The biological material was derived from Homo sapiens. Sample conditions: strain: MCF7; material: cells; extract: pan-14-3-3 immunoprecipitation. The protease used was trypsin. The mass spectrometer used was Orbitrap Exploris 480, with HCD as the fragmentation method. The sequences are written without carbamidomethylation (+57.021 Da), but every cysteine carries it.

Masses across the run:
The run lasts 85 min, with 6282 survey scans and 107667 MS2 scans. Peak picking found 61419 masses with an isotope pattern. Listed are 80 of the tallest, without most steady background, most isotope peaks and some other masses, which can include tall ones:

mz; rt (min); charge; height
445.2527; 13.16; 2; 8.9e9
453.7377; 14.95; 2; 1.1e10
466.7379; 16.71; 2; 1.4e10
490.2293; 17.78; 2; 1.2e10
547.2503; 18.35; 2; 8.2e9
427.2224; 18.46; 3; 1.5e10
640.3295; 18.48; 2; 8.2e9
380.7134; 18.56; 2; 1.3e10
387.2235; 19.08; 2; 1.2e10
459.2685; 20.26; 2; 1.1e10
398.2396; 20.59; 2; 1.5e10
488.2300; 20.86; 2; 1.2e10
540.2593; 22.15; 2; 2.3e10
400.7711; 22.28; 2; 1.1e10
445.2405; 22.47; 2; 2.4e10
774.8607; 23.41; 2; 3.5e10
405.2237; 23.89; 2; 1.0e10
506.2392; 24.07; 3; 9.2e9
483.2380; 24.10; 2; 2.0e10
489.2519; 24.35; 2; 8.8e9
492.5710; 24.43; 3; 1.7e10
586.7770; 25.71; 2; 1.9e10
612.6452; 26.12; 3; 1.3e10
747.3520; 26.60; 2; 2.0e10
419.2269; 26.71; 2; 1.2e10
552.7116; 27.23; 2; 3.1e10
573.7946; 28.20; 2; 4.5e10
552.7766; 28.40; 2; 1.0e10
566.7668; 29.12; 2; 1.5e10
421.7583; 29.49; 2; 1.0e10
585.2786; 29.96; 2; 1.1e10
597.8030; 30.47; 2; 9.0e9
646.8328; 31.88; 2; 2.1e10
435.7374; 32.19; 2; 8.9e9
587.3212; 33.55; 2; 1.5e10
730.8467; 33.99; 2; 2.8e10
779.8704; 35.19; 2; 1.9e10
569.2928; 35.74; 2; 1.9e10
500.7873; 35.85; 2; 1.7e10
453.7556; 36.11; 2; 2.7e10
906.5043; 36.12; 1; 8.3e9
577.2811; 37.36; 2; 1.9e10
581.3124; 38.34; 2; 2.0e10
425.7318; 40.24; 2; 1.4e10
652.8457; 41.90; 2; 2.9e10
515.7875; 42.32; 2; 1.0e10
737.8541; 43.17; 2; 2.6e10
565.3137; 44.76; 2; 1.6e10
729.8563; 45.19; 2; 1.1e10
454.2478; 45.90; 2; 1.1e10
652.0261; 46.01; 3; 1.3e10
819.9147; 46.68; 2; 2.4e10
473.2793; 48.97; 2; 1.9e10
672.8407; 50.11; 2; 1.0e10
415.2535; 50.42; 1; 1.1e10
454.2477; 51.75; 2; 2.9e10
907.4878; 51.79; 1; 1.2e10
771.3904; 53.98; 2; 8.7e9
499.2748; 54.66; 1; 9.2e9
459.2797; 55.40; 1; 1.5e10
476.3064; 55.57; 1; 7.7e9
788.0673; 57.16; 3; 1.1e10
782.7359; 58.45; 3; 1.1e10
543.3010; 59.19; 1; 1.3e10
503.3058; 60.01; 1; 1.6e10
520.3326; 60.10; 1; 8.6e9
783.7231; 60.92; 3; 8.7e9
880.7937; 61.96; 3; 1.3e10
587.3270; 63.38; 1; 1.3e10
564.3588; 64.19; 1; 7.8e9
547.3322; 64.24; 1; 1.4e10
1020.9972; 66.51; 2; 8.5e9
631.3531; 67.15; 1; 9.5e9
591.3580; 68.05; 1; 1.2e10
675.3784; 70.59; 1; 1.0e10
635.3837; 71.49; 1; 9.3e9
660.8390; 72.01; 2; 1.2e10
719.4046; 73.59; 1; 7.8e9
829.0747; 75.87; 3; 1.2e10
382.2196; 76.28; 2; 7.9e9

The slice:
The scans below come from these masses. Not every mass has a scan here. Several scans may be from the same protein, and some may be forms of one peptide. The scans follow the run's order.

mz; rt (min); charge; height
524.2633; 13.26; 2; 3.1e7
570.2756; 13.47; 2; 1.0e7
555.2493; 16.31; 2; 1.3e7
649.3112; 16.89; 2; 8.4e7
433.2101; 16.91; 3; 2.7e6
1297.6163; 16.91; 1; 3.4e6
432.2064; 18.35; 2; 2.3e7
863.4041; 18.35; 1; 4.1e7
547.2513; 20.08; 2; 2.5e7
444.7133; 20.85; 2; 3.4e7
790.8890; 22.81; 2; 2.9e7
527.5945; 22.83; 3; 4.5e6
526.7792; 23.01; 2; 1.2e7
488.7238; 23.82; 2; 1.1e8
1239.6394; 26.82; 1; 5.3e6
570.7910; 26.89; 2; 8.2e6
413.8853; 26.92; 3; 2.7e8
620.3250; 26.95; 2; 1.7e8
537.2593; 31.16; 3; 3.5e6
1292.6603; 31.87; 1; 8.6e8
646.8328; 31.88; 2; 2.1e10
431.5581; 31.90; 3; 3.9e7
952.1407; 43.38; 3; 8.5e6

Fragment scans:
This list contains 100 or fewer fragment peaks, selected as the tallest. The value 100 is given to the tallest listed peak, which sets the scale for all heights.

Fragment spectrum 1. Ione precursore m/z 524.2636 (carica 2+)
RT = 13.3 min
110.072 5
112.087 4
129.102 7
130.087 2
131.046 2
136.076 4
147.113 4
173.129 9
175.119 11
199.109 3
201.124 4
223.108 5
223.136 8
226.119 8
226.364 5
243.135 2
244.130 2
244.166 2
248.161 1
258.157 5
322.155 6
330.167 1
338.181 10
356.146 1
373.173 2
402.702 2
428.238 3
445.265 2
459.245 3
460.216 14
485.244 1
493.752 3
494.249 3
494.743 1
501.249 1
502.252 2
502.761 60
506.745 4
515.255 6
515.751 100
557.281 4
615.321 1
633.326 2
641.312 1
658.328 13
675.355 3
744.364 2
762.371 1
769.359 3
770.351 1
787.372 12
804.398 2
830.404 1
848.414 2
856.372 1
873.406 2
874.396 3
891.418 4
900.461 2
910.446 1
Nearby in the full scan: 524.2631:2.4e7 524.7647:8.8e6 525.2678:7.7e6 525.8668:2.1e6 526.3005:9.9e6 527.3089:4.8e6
Candidate sequences:
- [+43.0058]-SLETENRR (90%)
Protein: Keratin, type I cytoskeletal 18 (KRT18, P05783) (or a close relative)
Interpreted peaks: 112.087 imm. R-NH3; 131.046 b1; 175.119 y1; 226.119 b2-H2O; 243.135 int(LE); 244.130 b2; 338.181 y5++; 373.173 b3; 402.702 y6++; 428.238 y3-NH3; 445.265 y3; 459.245 y7++; 515.255 prec-H2O++; 515.751 prec-NH3++; 557.281 y4-NH3; 658.328 y5-NH3; 675.355 y5; 787.372 y6-NH3; 804.398 y6; 873.406 b7; 900.461 y7-NH3

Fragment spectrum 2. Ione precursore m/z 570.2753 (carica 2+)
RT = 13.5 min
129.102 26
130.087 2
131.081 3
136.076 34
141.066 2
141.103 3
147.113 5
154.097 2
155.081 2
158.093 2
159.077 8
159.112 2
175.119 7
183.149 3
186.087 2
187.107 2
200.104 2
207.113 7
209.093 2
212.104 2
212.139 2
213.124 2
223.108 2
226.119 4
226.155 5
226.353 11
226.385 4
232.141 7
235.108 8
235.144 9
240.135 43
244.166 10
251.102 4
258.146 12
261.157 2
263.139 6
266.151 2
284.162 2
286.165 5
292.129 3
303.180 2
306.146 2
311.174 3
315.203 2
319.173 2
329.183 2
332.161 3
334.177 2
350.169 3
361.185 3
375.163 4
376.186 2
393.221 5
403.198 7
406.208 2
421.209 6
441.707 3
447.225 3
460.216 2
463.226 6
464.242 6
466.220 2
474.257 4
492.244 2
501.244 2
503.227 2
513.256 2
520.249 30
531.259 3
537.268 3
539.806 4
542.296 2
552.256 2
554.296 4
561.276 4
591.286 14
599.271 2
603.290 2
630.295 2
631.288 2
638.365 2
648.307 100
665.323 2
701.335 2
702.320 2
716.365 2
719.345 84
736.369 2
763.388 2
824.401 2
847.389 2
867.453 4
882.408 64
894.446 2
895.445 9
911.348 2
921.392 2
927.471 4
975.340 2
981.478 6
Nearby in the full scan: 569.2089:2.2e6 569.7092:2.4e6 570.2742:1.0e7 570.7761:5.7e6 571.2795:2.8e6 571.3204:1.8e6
Candidate sequences:
- ASVYAGAGGSGSR (99%)
Protein: Keratin, type I cytoskeletal 18 (KRT18, P05783) (or a close relative)
Interpreted peaks: 131.081 a2; 136.076 imm. Y; 141.066 b2-H2O; 158.093 y1-NH3; 159.077 b2; 159.112 int(SV-CO); 175.119 y1; 186.087 int(GAG); 187.107 int(SV); 200.104 int(AGA); 207.113 int(YA-CO); 235.108 int(YA); 235.144 int(VY-CO); 240.135 b3-H2O; 258.146 b3; 263.139 int(VY); 292.129 int(YAG); 319.173 y3; 332.161 int(SVY-H2O); 334.177 int(VYA); 350.169 int(SVY); 403.198 b4-H2O; 406.208 y4; 421.209 b4; 441.707 y10++; 463.226 y5; 492.244 b5; 503.227 y6-NH3; 520.249 y6; 531.259 b6-H2O; 561.276 prec-H2O++; 591.286 y7; 630.295 y8-H2O; 648.307 y8; 701.335 y9-H2O; 702.320 y9-NH3; 719.345 y9; 882.408 y10; 981.478 y11

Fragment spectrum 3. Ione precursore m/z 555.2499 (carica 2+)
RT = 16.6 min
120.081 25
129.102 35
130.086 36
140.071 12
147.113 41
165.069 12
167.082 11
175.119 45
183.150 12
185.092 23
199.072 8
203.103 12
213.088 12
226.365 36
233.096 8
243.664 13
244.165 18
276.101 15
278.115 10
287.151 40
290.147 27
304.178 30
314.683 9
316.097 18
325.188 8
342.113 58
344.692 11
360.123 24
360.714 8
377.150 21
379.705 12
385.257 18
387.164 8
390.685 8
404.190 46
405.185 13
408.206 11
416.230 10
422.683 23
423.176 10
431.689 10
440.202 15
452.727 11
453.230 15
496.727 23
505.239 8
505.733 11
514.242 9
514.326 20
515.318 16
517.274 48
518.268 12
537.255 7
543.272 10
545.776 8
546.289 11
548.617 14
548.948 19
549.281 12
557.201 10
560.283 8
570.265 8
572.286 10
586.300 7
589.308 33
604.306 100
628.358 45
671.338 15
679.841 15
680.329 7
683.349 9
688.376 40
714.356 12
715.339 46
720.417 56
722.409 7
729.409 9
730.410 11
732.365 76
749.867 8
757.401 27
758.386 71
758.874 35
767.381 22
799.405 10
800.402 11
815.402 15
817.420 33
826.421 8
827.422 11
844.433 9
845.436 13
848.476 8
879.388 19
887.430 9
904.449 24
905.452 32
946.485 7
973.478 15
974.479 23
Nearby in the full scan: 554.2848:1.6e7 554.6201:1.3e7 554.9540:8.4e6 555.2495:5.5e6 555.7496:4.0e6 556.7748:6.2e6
Candidate sequences:
- ETM[+15.9949]QSLNDR (99%)
Protein: Keratin, type I cytoskeletal 18 (KRT18, P05783) (or a close relative)
Interpreted peaks: 175.119 y1; 203.103 a2; 213.088 b2-H2O; 290.147 y2; 360.123 b3-H2O; 377.150 int(TM[+15.9949]Q); 387.164 y3-NH3; 404.190 y3; 408.206 y7-CH4SO++; 431.689 y7-NH3++; 440.202 y7++; 517.274 y4; 586.300 y5-H2O; 604.306 y5; 714.356 y6-H2O; 715.339 y6-NH3; 732.365 y6; 815.402 y7-CH4SO
Probable co-eluting peptide: FRPLNESEVNRGDK, charge 3, m/z 554.28; its peaks: 147.113 y1; 304.178 b2; 589.308 y5; 628.358 b5; 688.376 y6; 757.401 b6; 817.420 y7; 844.433 b7; 904.449 y8; 973.478 b8

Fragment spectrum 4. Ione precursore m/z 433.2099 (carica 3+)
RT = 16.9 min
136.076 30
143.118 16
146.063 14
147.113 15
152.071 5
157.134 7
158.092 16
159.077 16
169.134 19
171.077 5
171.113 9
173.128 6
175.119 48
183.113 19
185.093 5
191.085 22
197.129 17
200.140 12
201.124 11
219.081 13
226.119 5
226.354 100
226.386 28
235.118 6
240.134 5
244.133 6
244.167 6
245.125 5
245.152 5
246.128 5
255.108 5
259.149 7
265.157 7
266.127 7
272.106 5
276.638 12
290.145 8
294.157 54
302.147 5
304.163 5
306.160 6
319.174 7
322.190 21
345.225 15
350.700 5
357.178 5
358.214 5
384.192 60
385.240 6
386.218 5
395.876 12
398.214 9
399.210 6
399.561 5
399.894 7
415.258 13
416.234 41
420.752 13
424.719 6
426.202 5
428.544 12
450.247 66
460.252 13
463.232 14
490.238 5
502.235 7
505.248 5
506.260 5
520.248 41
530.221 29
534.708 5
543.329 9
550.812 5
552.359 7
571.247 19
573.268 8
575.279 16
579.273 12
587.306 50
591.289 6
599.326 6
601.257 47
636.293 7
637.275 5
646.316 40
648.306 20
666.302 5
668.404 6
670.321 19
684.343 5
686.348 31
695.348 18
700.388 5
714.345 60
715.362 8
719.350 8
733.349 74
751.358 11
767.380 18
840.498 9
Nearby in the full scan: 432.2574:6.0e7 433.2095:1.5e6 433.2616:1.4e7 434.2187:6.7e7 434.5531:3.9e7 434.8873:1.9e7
Relative to scan 2, this peptide measures about 158.07 Da heavier. Shared peaks include that scan's y1, y3, y5, y6, y7, y8 and y9. Moved by the same mass: that scan's b4 to 579.273 (b6 here).
Candidate sequences:
- SAASVYAGAGGSGSR (99%)
Protein: Keratin, type I cytoskeletal 18 (KRT18, P05783) (or a close relative)
Interpreted peaks: 136.076 imm. Y; 158.092 y1-NH3; 159.077 b2; 175.119 y1; 245.125 y2-NH3; 302.147 y3-NH3; 319.174 y3; 463.232 y5; 502.235 y6-H2O; 520.248 y6; 573.268 y7-H2O; 579.273 b6; 591.289 y7; 648.306 y8; 719.350 y9

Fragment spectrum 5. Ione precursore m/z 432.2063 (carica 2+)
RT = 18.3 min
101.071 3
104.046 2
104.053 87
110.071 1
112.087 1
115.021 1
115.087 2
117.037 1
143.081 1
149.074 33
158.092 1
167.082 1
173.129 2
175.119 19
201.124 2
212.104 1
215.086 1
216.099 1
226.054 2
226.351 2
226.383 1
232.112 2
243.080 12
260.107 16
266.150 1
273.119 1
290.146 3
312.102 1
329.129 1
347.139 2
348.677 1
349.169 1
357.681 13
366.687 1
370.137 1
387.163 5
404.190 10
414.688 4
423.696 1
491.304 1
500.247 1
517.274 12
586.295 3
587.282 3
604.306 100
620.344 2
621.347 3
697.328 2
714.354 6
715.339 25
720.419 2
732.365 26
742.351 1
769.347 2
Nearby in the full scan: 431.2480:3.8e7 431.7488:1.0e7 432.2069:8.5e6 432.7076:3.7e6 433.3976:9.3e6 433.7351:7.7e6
Relative to scan 3, the neutral mass is about 246.09 Da lighter. Recurring here: that scan's y1, y2, y3, y4, y5 and y6.
Candidate sequences:
- MQSLNDR (99%)
Protein: Keratin, type I cytoskeletal 18 (KRT18, P05783) (or a close relative)
Interpreted peaks: 101.071 imm. Q; 104.053 imm. M; 112.087 imm. R-NH3; 158.092 y1-NH3; 173.129 int(SL-CO); 175.119 y1; 201.124 int(SL); 216.099 int(QS); 232.112 a2; 243.080 b2-NH3; 260.107 b2; 273.119 y2-NH3; 290.146 y2; 329.129 b3-H2O; 347.139 b3; 357.681 y6-H2O++; 366.687 y6++; 387.163 y3-NH3; 404.190 y3; 423.696 prec-NH3++; 500.247 y4-NH3; 517.274 y4; 586.295 y5-H2O; 587.282 y5-NH3; 604.306 y5; 714.354 y6-H2O; 715.339 y6-NH3; 732.365 y6

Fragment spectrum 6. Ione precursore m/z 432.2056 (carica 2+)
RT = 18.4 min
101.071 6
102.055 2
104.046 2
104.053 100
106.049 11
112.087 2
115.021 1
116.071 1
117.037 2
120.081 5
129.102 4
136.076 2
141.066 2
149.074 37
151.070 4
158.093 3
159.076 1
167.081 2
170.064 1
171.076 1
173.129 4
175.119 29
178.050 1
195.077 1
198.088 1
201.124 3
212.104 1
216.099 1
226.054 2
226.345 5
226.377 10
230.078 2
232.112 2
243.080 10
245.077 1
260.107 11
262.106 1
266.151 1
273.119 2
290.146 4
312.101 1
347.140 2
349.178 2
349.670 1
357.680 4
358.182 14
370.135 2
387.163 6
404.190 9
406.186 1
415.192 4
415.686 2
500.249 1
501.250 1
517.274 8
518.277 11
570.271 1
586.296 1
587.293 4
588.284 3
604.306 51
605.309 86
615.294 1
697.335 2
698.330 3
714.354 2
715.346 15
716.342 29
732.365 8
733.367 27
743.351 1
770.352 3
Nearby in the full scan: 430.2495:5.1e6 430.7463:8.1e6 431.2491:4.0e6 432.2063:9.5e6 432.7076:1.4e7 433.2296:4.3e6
Same precursor as scan 5 and at about the same time. Shared peaks include that scan's b2, b3, y1, y2, y3, y4, y5 and y6.
Candidate sequences:
- MQSLNDR (99%)
Protein: Keratin, type I cytoskeletal 18 (KRT18, P05783) (or a close relative)
Interpreted peaks: 101.071 imm. Q; 104.053 imm. M; 112.087 imm. R-NH3; 158.093 y1-NH3; 173.129 int(SL-CO); 175.119 y1; 198.088 int(QS-H2O); 201.124 int(SL); 216.099 int(QS); 230.078 int(ND); 232.112 a2; 243.080 b2-NH3; 260.107 b2; 273.119 y2-NH3; 290.146 y2; 347.140 b3; 357.680 y6-H2O++; 387.163 y3-NH3; 404.190 y3; 500.249 y4-NH3; 517.274 y4; 586.296 y5-H2O; 604.306 y5; 714.354 y6-H2O; 732.365 y6

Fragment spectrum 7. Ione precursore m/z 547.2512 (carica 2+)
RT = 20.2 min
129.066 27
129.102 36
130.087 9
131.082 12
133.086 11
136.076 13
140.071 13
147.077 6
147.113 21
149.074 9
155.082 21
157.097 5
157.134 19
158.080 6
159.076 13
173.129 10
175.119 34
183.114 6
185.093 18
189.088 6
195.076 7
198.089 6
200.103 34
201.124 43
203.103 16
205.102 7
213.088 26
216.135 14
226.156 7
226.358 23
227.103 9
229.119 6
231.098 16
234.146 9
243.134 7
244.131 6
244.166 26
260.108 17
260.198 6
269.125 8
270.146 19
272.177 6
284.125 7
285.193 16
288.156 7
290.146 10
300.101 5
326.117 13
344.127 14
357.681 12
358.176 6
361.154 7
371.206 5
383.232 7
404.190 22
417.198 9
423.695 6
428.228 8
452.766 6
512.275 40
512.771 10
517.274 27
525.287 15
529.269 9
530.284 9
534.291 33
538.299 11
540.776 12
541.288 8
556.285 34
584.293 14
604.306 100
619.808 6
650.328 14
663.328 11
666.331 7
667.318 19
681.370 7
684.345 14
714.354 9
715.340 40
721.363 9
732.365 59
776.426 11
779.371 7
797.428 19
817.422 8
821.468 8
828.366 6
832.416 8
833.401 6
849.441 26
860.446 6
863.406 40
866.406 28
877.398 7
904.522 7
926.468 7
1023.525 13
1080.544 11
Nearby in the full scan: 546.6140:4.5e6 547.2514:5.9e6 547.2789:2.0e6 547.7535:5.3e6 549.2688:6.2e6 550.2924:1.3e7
Against scan 3, this peptide measures about 16.00 Da lighter. Recurring here: that scan's y1, y2, y3, y4, y5 and y6.
Candidate sequences:
- ETMQSLNDR (99%)
Protein: Keratin, type I cytoskeletal 18 (KRT18, P05783) (or a close relative)
Interpreted peaks: 175.119 y1; 203.103 a2; 213.088 b2-H2O; 231.098 b2; 290.146 y2; 344.127 b3-H2O; 357.681 y6-H2O++; 358.176 y6-NH3++; 361.154 int(TMQ); 404.190 y3; 423.695 y7-NH3++; 517.274 y4; 604.306 y5; 714.354 y6-H2O; 715.340 y6-NH3; 732.365 y6; 863.406 y7
Probable co-eluting peptide: AGAISASGPELQGAGHSK, charge 3, m/z 546.61; its peaks: 129.066 b2; 147.113 y1; 200.103 b3; 234.146 y2; 371.206 y3; 428.228 y4; 556.285 y6; 684.345 y7; 797.428 y8; 926.468 y9; 1023.525 y10; 1080.544 y11

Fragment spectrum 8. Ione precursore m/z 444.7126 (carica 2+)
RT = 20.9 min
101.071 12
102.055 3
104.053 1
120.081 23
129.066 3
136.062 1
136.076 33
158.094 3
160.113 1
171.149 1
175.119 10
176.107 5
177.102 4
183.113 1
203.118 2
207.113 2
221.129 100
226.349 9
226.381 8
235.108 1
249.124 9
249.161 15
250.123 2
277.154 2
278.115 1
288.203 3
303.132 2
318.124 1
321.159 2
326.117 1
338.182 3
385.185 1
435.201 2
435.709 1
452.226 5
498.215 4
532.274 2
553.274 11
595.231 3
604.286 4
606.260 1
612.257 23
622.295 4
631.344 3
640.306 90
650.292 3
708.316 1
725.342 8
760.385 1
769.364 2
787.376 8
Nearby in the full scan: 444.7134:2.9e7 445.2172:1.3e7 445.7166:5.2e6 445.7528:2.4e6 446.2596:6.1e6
Candidate sequences:
- TFSTNYR (99%)
Protein: Keratin, type I cytoskeletal 18 (KRT18, P05783) (or a close relative)
Interpreted peaks: 120.081 imm. F; 136.076 imm. Y; 158.094 y1-NH3; 175.119 y1; 207.113 int(FS-CO); 221.129 a2; 235.108 int(FS); 249.124 b2; 278.115 int(NY); 303.132 int(STN); 321.159 y2-NH3; 338.182 y2; 385.185 y6-H2O++; 435.201 y3-NH3; 435.709 prec-H2O++; 452.226 y3; 553.274 y4; 622.295 y5-H2O; 640.306 y5; 769.364 y6-H2O; 787.376 y6

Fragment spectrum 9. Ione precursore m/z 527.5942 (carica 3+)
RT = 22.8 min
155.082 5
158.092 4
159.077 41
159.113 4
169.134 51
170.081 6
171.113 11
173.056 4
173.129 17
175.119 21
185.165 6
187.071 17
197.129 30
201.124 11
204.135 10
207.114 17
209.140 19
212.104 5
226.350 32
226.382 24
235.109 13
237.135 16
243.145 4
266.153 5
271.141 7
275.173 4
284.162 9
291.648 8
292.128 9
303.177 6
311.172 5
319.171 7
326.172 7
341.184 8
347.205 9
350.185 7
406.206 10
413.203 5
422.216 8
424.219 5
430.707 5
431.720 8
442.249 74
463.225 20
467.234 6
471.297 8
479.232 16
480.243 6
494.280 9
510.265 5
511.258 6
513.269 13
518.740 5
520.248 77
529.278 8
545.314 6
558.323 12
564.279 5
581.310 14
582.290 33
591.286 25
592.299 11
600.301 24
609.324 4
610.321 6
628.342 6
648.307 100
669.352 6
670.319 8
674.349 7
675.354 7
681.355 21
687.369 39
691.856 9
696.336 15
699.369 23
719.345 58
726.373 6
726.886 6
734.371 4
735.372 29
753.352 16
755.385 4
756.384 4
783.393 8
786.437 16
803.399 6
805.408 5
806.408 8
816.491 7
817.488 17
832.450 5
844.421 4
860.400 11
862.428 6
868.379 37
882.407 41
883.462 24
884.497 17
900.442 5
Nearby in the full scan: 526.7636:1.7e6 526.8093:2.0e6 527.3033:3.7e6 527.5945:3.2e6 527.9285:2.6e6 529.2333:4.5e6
Relative to scan 4, this peptide measures about 283.15 Da heavier. The peaks in common include that scan's y1, y3, y5, y6, y7, y8 and y9. Shifted by that mass: scan 4's b6 to 862.428 (b9 here).
Candidate sequences:
- PVSSAASVYAGAGGSGSR (99%)
Protein: Keratin, type I cytoskeletal 18 (KRT18, P05783) (or a close relative)
Interpreted peaks: 158.092 y1-NH3; 169.134 a2; 175.119 y1; 197.129 b2; 266.153 b3-H2O; 284.162 b3; 292.128 int(YAG); 319.171 y3; 406.206 y4; 424.219 b5-H2O; 463.225 y5; 513.269 b6; 520.248 y6; 582.290 b7-H2O; 591.286 y7; 600.301 b7; 648.307 y8; 681.355 b8-H2O; 699.369 b8; 719.345 y9; 844.421 b9-H2O; 862.428 b9; 882.407 y10

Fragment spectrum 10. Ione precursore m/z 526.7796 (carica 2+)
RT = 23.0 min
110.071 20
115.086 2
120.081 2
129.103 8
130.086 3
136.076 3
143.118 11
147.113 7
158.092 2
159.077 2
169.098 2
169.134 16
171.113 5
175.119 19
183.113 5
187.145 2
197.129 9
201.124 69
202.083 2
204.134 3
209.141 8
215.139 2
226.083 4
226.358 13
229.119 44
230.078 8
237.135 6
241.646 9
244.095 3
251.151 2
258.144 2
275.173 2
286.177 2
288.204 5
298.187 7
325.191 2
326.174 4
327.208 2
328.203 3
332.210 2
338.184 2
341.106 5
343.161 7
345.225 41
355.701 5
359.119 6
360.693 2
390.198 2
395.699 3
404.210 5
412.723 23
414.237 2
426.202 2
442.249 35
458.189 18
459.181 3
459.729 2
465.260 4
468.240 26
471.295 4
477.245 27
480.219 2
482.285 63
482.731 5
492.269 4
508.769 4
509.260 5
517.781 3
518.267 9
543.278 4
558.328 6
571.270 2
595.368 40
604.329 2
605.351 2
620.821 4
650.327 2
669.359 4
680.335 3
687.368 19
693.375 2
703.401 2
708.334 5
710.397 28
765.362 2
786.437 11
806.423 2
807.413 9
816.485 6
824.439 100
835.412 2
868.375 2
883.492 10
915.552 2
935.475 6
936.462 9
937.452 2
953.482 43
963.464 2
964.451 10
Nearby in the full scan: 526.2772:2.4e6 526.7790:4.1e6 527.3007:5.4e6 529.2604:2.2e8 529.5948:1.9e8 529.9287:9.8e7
Candidate sequences:
- VENDIHGLR (99%)
Protein: Keratin, type I cytoskeletal 18 (KRT18, P05783) (or a close relative)
Interpreted peaks: 110.071 imm. H; 143.118 int(GL-CO); 158.092 y1-NH3; 171.113 int(GL); 175.119 y1; 201.124 a2; 202.083 int(ND-CO); 226.083 int(EN-H2O); 229.119 b2; 230.078 int(ND); 241.646 y4++; 244.095 int(EN); 251.151 int(IH); 288.204 y2; 298.187 y5++; 328.203 y3-NH3; 343.161 b3; 345.225 y3; 355.701 y6++; 359.119 int(END); 404.210 y7-NH3++; 412.723 y7++; 458.189 b4; 465.260 y4-NH3; 468.240 y8-H2O++; 477.245 y8++; 480.219 int(NDIH); 482.285 y4; 518.267 prec-NH3++; 543.278 a5; 571.270 b5; 595.368 y5; 680.335 a6; 693.375 y6-NH3; 708.334 b6; 710.397 y6; 765.362 b7; 806.423 y7-H2O; 807.413 y7-NH3; 824.439 y7; 935.475 y8-H2O; 936.462 y8-NH3; 953.482 y8

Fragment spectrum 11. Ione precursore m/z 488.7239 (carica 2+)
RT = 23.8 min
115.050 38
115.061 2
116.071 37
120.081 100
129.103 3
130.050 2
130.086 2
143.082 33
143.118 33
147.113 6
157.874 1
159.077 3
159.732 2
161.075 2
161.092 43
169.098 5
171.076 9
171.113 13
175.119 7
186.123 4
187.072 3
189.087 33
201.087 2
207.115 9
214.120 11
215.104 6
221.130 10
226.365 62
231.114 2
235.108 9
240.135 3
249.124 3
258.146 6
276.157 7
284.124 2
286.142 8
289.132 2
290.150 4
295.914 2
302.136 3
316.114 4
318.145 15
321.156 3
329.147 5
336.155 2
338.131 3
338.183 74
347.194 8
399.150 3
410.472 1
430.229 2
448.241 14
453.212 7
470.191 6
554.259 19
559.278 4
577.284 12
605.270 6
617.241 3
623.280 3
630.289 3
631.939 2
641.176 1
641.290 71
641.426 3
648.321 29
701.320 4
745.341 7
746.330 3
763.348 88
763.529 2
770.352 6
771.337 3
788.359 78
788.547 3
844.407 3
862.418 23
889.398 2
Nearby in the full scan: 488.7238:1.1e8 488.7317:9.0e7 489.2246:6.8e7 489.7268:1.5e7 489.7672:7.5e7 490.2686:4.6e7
Compared with scan 8, the neutral mass is about 88.02 Da heavier. Recurring here: scan 8's y1 and y2. Moved by the same mass: scan 8's y4 to 641.290 (y5 here).
Candidate sequences:
- STFSTN[+0.9840]YR (99%)
Protein: Keratin, type I cytoskeletal 18 (KRT18, P05783) (or a close relative)
Interpreted peaks: 120.081 imm. F; 161.092 a2; 171.076 b2-H2O; 175.119 y1; 189.087 b2; 207.115 int(FS-CO); 221.130 int(TF-CO); 231.114 int(TF-H2O); 235.108 int(FS); 249.124 int(TF); 318.145 b3-H2O; 321.156 y2-NH3; 336.155 b3; 338.183 y2; 453.212 y3; 554.259 y4; 623.280 y5-H2O; 641.290 y5; 770.352 y6-H2O; 771.337 y6-NH3; 788.359 y6; 889.398 y7

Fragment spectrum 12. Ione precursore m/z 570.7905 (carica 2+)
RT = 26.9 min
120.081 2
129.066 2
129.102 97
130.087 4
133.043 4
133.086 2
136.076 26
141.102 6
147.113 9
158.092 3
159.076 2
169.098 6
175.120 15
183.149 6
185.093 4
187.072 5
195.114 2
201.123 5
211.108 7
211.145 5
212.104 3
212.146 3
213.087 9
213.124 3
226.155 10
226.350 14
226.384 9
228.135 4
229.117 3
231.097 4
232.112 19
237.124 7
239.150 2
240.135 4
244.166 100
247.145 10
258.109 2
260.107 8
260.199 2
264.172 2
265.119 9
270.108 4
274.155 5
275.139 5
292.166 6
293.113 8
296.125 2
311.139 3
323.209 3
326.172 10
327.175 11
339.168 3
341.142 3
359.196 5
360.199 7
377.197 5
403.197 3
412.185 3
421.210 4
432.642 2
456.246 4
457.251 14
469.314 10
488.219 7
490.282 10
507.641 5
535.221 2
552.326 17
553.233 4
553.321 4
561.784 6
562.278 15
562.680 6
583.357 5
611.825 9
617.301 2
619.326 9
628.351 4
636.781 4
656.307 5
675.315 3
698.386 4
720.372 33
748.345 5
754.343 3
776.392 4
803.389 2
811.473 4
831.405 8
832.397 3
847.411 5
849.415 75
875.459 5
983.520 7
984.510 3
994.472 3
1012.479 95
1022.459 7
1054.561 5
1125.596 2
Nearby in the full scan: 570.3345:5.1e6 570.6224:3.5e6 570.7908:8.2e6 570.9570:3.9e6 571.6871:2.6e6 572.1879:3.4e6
Candidate sequences:
- KYETELAMR (99%)
Protein: Keratin, type I cytoskeletal 18 (KRT18, P05783) (or a close relative)
Interpreted peaks: 136.076 imm. Y; 158.092 y1-NH3; 175.120 y1; 264.172 a2; 274.155 b2-H2O; 275.139 b2-NH3; 292.166 b2; 377.197 y3; 403.197 b3-H2O; 421.210 b3; 490.282 y4; 561.784 prec-H2O++; 562.278 prec-NH3++; 619.326 y5; 720.372 y6; 831.405 y7-H2O; 849.415 y7; 994.472 y8-H2O; 1012.479 y8

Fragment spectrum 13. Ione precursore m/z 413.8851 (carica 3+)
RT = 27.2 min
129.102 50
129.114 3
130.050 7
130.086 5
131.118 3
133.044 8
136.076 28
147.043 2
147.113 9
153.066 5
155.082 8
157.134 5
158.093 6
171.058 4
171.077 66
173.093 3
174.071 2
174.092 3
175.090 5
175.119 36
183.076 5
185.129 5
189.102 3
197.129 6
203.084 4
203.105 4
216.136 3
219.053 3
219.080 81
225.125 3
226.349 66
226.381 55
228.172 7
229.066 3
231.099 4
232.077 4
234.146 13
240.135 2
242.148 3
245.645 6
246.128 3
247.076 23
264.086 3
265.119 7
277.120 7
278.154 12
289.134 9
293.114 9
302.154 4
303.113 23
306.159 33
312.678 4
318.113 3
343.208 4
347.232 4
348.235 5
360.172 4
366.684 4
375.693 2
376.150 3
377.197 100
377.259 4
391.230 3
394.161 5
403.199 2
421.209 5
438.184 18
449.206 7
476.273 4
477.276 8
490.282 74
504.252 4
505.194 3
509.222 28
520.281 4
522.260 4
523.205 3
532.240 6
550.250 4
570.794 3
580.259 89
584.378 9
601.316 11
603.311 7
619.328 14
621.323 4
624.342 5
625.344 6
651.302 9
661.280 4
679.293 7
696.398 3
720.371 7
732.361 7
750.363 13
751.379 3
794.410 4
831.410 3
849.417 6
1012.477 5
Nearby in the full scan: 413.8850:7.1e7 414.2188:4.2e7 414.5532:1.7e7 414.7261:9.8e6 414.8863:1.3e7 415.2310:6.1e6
Compared with scan 12, this peptide measures about 99.07 Da heavier. Recurring here: that scan's y1, y3, y4, y5, y6, y7 and y8. Moved by the same mass: scan 12's b2 to 391.230 (b3 here), b3 to 520.281 (b4 here).
Candidate sequences:
- VKYETELAMR (99%)
Protein: Keratin, type I cytoskeletal 18 (KRT18, P05783) (or a close relative)
Interpreted peaks: 129.114 imm. R; 136.076 imm. Y; 158.093 y1-NH3; 175.119 y1; 189.102 y3++; 228.172 b2; 245.645 y4++; 289.134 y2-NH3; 306.159 y2; 360.172 y3-NH3; 366.684 b6-H2O++; 375.693 b6++; 376.150 int(YET-H2O); 377.197 y3; 391.230 b3; 394.161 int(YET); 403.199 int(KYE-H2O); 421.209 int(KYE); 490.282 y4; 520.281 b4; 522.260 int(KYET); 523.205 int(YETE); 570.794 y9++; 601.316 y5-H2O; 603.311 b5-H2O; 619.328 y5; 621.323 b5; 720.371 y6; 732.361 b6-H2O; 750.363 b6; 831.410 y7-H2O; 849.417 y7; 1012.477 y8

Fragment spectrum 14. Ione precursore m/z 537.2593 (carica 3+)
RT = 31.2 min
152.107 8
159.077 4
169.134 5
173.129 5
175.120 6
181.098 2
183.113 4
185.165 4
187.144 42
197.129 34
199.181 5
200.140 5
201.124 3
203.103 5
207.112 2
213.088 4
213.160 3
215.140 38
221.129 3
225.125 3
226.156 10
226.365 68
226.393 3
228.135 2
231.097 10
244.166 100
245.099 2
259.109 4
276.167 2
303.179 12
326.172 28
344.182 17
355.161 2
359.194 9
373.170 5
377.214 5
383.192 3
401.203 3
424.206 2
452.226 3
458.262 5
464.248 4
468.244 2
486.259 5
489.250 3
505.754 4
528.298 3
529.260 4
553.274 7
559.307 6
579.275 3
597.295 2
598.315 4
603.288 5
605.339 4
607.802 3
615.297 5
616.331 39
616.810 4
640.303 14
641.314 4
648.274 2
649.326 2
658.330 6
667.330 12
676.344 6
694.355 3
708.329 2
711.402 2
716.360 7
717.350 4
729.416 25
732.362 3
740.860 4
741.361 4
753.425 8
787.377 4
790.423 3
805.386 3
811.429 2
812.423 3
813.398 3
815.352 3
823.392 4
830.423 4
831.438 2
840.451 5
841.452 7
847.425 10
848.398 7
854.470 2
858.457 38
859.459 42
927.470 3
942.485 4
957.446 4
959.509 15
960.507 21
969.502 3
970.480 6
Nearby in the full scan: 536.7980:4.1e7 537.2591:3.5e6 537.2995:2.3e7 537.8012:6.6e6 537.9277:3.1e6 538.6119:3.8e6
Relative to scan 8, this peptide measures about 721.35 Da heavier. The peaks in common include that scan's y1, y3, y4, y5 and y6. Shifted by that mass: that scan's b2 to 970.480 (b8 here).
Candidate sequences:
- [+42.0106]-SFTTRSTFSTNYR (90%)
Protein: Keratin, type I cytoskeletal 18 (KRT18, P05783) (or a close relative)
Interpreted peaks: 175.120 y1; 259.109 b2-H2O; 452.226 y3; 529.260 b9++; 553.274 y4; 607.802 y10-H2O++; 616.810 y10++; 640.303 y5; 658.330 y11-H2O++; 667.330 y11++; 732.362 y12-NH3++; 740.860 y12++; 741.361 y12++ iso1; 787.377 y6; 805.386 b7-H2O; 823.392 b7; 957.446 y8-H2O; 970.480 b8
Probable co-eluting peptide: LTELGTVDPK, charge 2, m/z 536.80; its peaks: 215.140 b2; 244.166 y2; 344.182 b3; 359.194 y3; 458.262 y4; 559.307 y5; 616.331 y6; 729.416 y7; 858.457 y8; 959.509 y9

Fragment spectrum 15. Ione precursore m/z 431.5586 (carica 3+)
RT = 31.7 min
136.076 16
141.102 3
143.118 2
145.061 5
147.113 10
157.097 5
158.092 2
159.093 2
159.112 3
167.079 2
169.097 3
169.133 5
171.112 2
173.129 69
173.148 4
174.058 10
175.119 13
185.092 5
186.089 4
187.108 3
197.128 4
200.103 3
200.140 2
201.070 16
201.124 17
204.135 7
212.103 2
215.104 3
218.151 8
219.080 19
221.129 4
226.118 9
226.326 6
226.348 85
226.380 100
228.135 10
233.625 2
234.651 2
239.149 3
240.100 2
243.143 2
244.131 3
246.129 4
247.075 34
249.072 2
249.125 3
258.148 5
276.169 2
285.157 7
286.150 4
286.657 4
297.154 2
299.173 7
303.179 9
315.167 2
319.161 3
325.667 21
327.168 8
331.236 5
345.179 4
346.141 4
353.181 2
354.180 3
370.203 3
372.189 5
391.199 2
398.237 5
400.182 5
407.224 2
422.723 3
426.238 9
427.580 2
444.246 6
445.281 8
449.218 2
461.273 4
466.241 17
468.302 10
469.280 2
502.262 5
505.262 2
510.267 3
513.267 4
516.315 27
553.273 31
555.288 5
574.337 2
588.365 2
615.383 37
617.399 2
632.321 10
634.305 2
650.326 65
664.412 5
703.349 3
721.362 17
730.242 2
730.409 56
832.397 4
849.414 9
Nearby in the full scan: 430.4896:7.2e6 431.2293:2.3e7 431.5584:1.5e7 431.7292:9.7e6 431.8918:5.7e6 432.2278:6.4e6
Candidate sequences:
- SLGSVQAPSYGAR (99%)
Protein: Keratin, type I cytoskeletal 18 (KRT18, P05783) (or a close relative)
Interpreted peaks: 136.076 imm. Y; 158.092 y1-NH3; 173.129 a2; 175.119 y1; 201.124 b2; 226.118 int(GSV-H2O); 233.625 y4++; 244.131 int(GSV); 258.148 b3; 286.150 y3-NH3; 297.154 int(QAP); 299.173 int(VQA); 303.179 y3; 315.167 int(SVQ); 325.667 y6++; 327.168 b4-H2O; 345.179 b4; 372.189 int(GSVQ); 426.238 b5-H2O; 444.246 b5; 449.218 y4-NH3; 466.241 y4; 553.273 y5; 632.321 y6-H2O; 650.326 y6; 703.349 y7-H2O; 721.362 y7; 832.397 y8-NH3; 849.414 y8

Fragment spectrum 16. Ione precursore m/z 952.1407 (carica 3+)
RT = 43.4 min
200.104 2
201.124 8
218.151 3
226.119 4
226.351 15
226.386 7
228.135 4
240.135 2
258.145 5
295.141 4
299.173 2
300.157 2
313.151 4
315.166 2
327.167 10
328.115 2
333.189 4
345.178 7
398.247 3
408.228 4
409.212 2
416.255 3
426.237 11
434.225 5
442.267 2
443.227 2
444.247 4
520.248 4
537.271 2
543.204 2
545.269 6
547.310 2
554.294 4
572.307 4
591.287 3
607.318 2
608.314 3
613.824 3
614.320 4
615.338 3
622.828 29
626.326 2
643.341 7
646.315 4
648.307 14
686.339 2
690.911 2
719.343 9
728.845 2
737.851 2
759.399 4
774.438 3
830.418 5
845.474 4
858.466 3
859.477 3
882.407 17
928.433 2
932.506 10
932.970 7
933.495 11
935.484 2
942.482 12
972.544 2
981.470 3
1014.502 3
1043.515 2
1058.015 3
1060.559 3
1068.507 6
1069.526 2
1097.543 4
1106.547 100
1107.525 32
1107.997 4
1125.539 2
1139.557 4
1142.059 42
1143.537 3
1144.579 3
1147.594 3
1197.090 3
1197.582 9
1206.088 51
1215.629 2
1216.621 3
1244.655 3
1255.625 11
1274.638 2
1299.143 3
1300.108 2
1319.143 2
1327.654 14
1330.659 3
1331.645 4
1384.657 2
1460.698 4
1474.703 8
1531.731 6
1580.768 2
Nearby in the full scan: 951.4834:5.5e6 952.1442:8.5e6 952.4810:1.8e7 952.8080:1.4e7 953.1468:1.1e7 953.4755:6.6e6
Compared with scan 9, the neutral mass is about 1273.64 Da heavier. Shared peaks include scan 9's y6, y7, y8, y9 and y10.
Candidate sequences:
- SLGSVQAPSYGARPVSSAASVYAGAGGSGSR (99%)
Protein: Keratin, type I cytoskeletal 18 (KRT18, P05783) (or a close relative)
Interpreted peaks: 200.104 int(QA); 201.124 b2; 228.135 int(VQ); 240.135 b3-H2O; 258.145 b3; 299.173 int(VQA); 315.166 int(SVQ); 327.167 b4-H2O; 345.178 b4; 426.237 b5-H2O; 444.247 b5; 520.248 y6; 554.294 b6-H2O; 572.307 b6; 591.287 y7; 643.341 b7; 648.307 y8; 719.343 y9; 882.407 y10; 932.970 y21++; 981.470 y11; 1014.502 y22++; 1058.015 y23++; 1068.507 y12; 1097.543 y24-H2O++; 1106.547 y24++; 1139.557 y13; 1142.059 y25++; 1197.090 y26-H2O++; 1197.582 y26-NH3++; 1206.088 y26++; 1255.625 y27++; 1274.638 b13; 1299.143 y28++; 1319.143 y29-NH3++; 1327.654 y29++; 1331.645 b30-H2O++; 1384.657 y16; 1580.768 y18

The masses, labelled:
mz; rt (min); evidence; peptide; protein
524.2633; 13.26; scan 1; [+43.0058]-SLETENRR; KRT18 (or a close relative)
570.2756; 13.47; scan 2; ASVYAGAGGSGSR; KRT18 (or a close relative)
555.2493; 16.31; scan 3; ETM[+15.9949]QSLNDR; KRT18 (or a close relative)
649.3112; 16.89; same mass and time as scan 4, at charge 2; SAASVYAGAGGSGSR; KRT18 (or a close relative)
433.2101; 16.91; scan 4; SAASVYAGAGGSGSR; KRT18 (or a close relative)
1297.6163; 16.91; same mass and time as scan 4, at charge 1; SAASVYAGAGGSGSR; KRT18 (or a close relative)
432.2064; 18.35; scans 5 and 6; MQSLNDR; KRT18 (or a close relative)
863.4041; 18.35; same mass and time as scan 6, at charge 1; MQSLNDR; KRT18 (or a close relative)
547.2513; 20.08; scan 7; ETMQSLNDR; KRT18 (or a close relative)
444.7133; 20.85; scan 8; TFSTNYR; KRT18 (or a close relative)
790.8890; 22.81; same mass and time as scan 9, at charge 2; PVSSAASVYAGAGGSGSR; KRT18 (or a close relative)
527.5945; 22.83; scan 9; PVSSAASVYAGAGGSGSR; KRT18 (or a close relative)
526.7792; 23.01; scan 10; VENDIHGLR; KRT18 (or a close relative)
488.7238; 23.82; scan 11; STFSTN[+0.9840]YR; KRT18 (or a close relative)
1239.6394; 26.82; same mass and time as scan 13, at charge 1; VKYETELAMR; KRT18 (or a close relative)
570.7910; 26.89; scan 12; KYETELAMR; KRT18 (or a close relative)
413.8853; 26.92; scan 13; VKYETELAMR; KRT18 (or a close relative)
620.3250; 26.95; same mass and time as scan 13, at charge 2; VKYETELAMR; KRT18 (or a close relative)
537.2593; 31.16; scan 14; [+42.0106]-SFTTRSTFSTNYR; KRT18 (or a close relative)
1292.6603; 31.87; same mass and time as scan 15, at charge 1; SLGSVQAPSYGAR; KRT18 (or a close relative)
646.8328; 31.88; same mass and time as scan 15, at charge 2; SLGSVQAPSYGAR; KRT18 (or a close relative)
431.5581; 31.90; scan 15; SLGSVQAPSYGAR; KRT18 (or a close relative)
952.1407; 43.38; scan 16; SLGSVQAPSYGARPVSSAASVYAGAGGSGSR; KRT18 (or a close relative)

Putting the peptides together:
- Scans 1, 2, 3, 4, 5, 6, 7, 8, 9, 10, 11, 12, 13, 14, 15 and 16: 14 peptides of Keratin, type I cytoskeletal 18 (KRT18, P05783). These scans cover residues 2-45, 82-90, 100-107, 166-175 and 178-186 of its 430 residues. 2 of the peptides could also come from a close relative.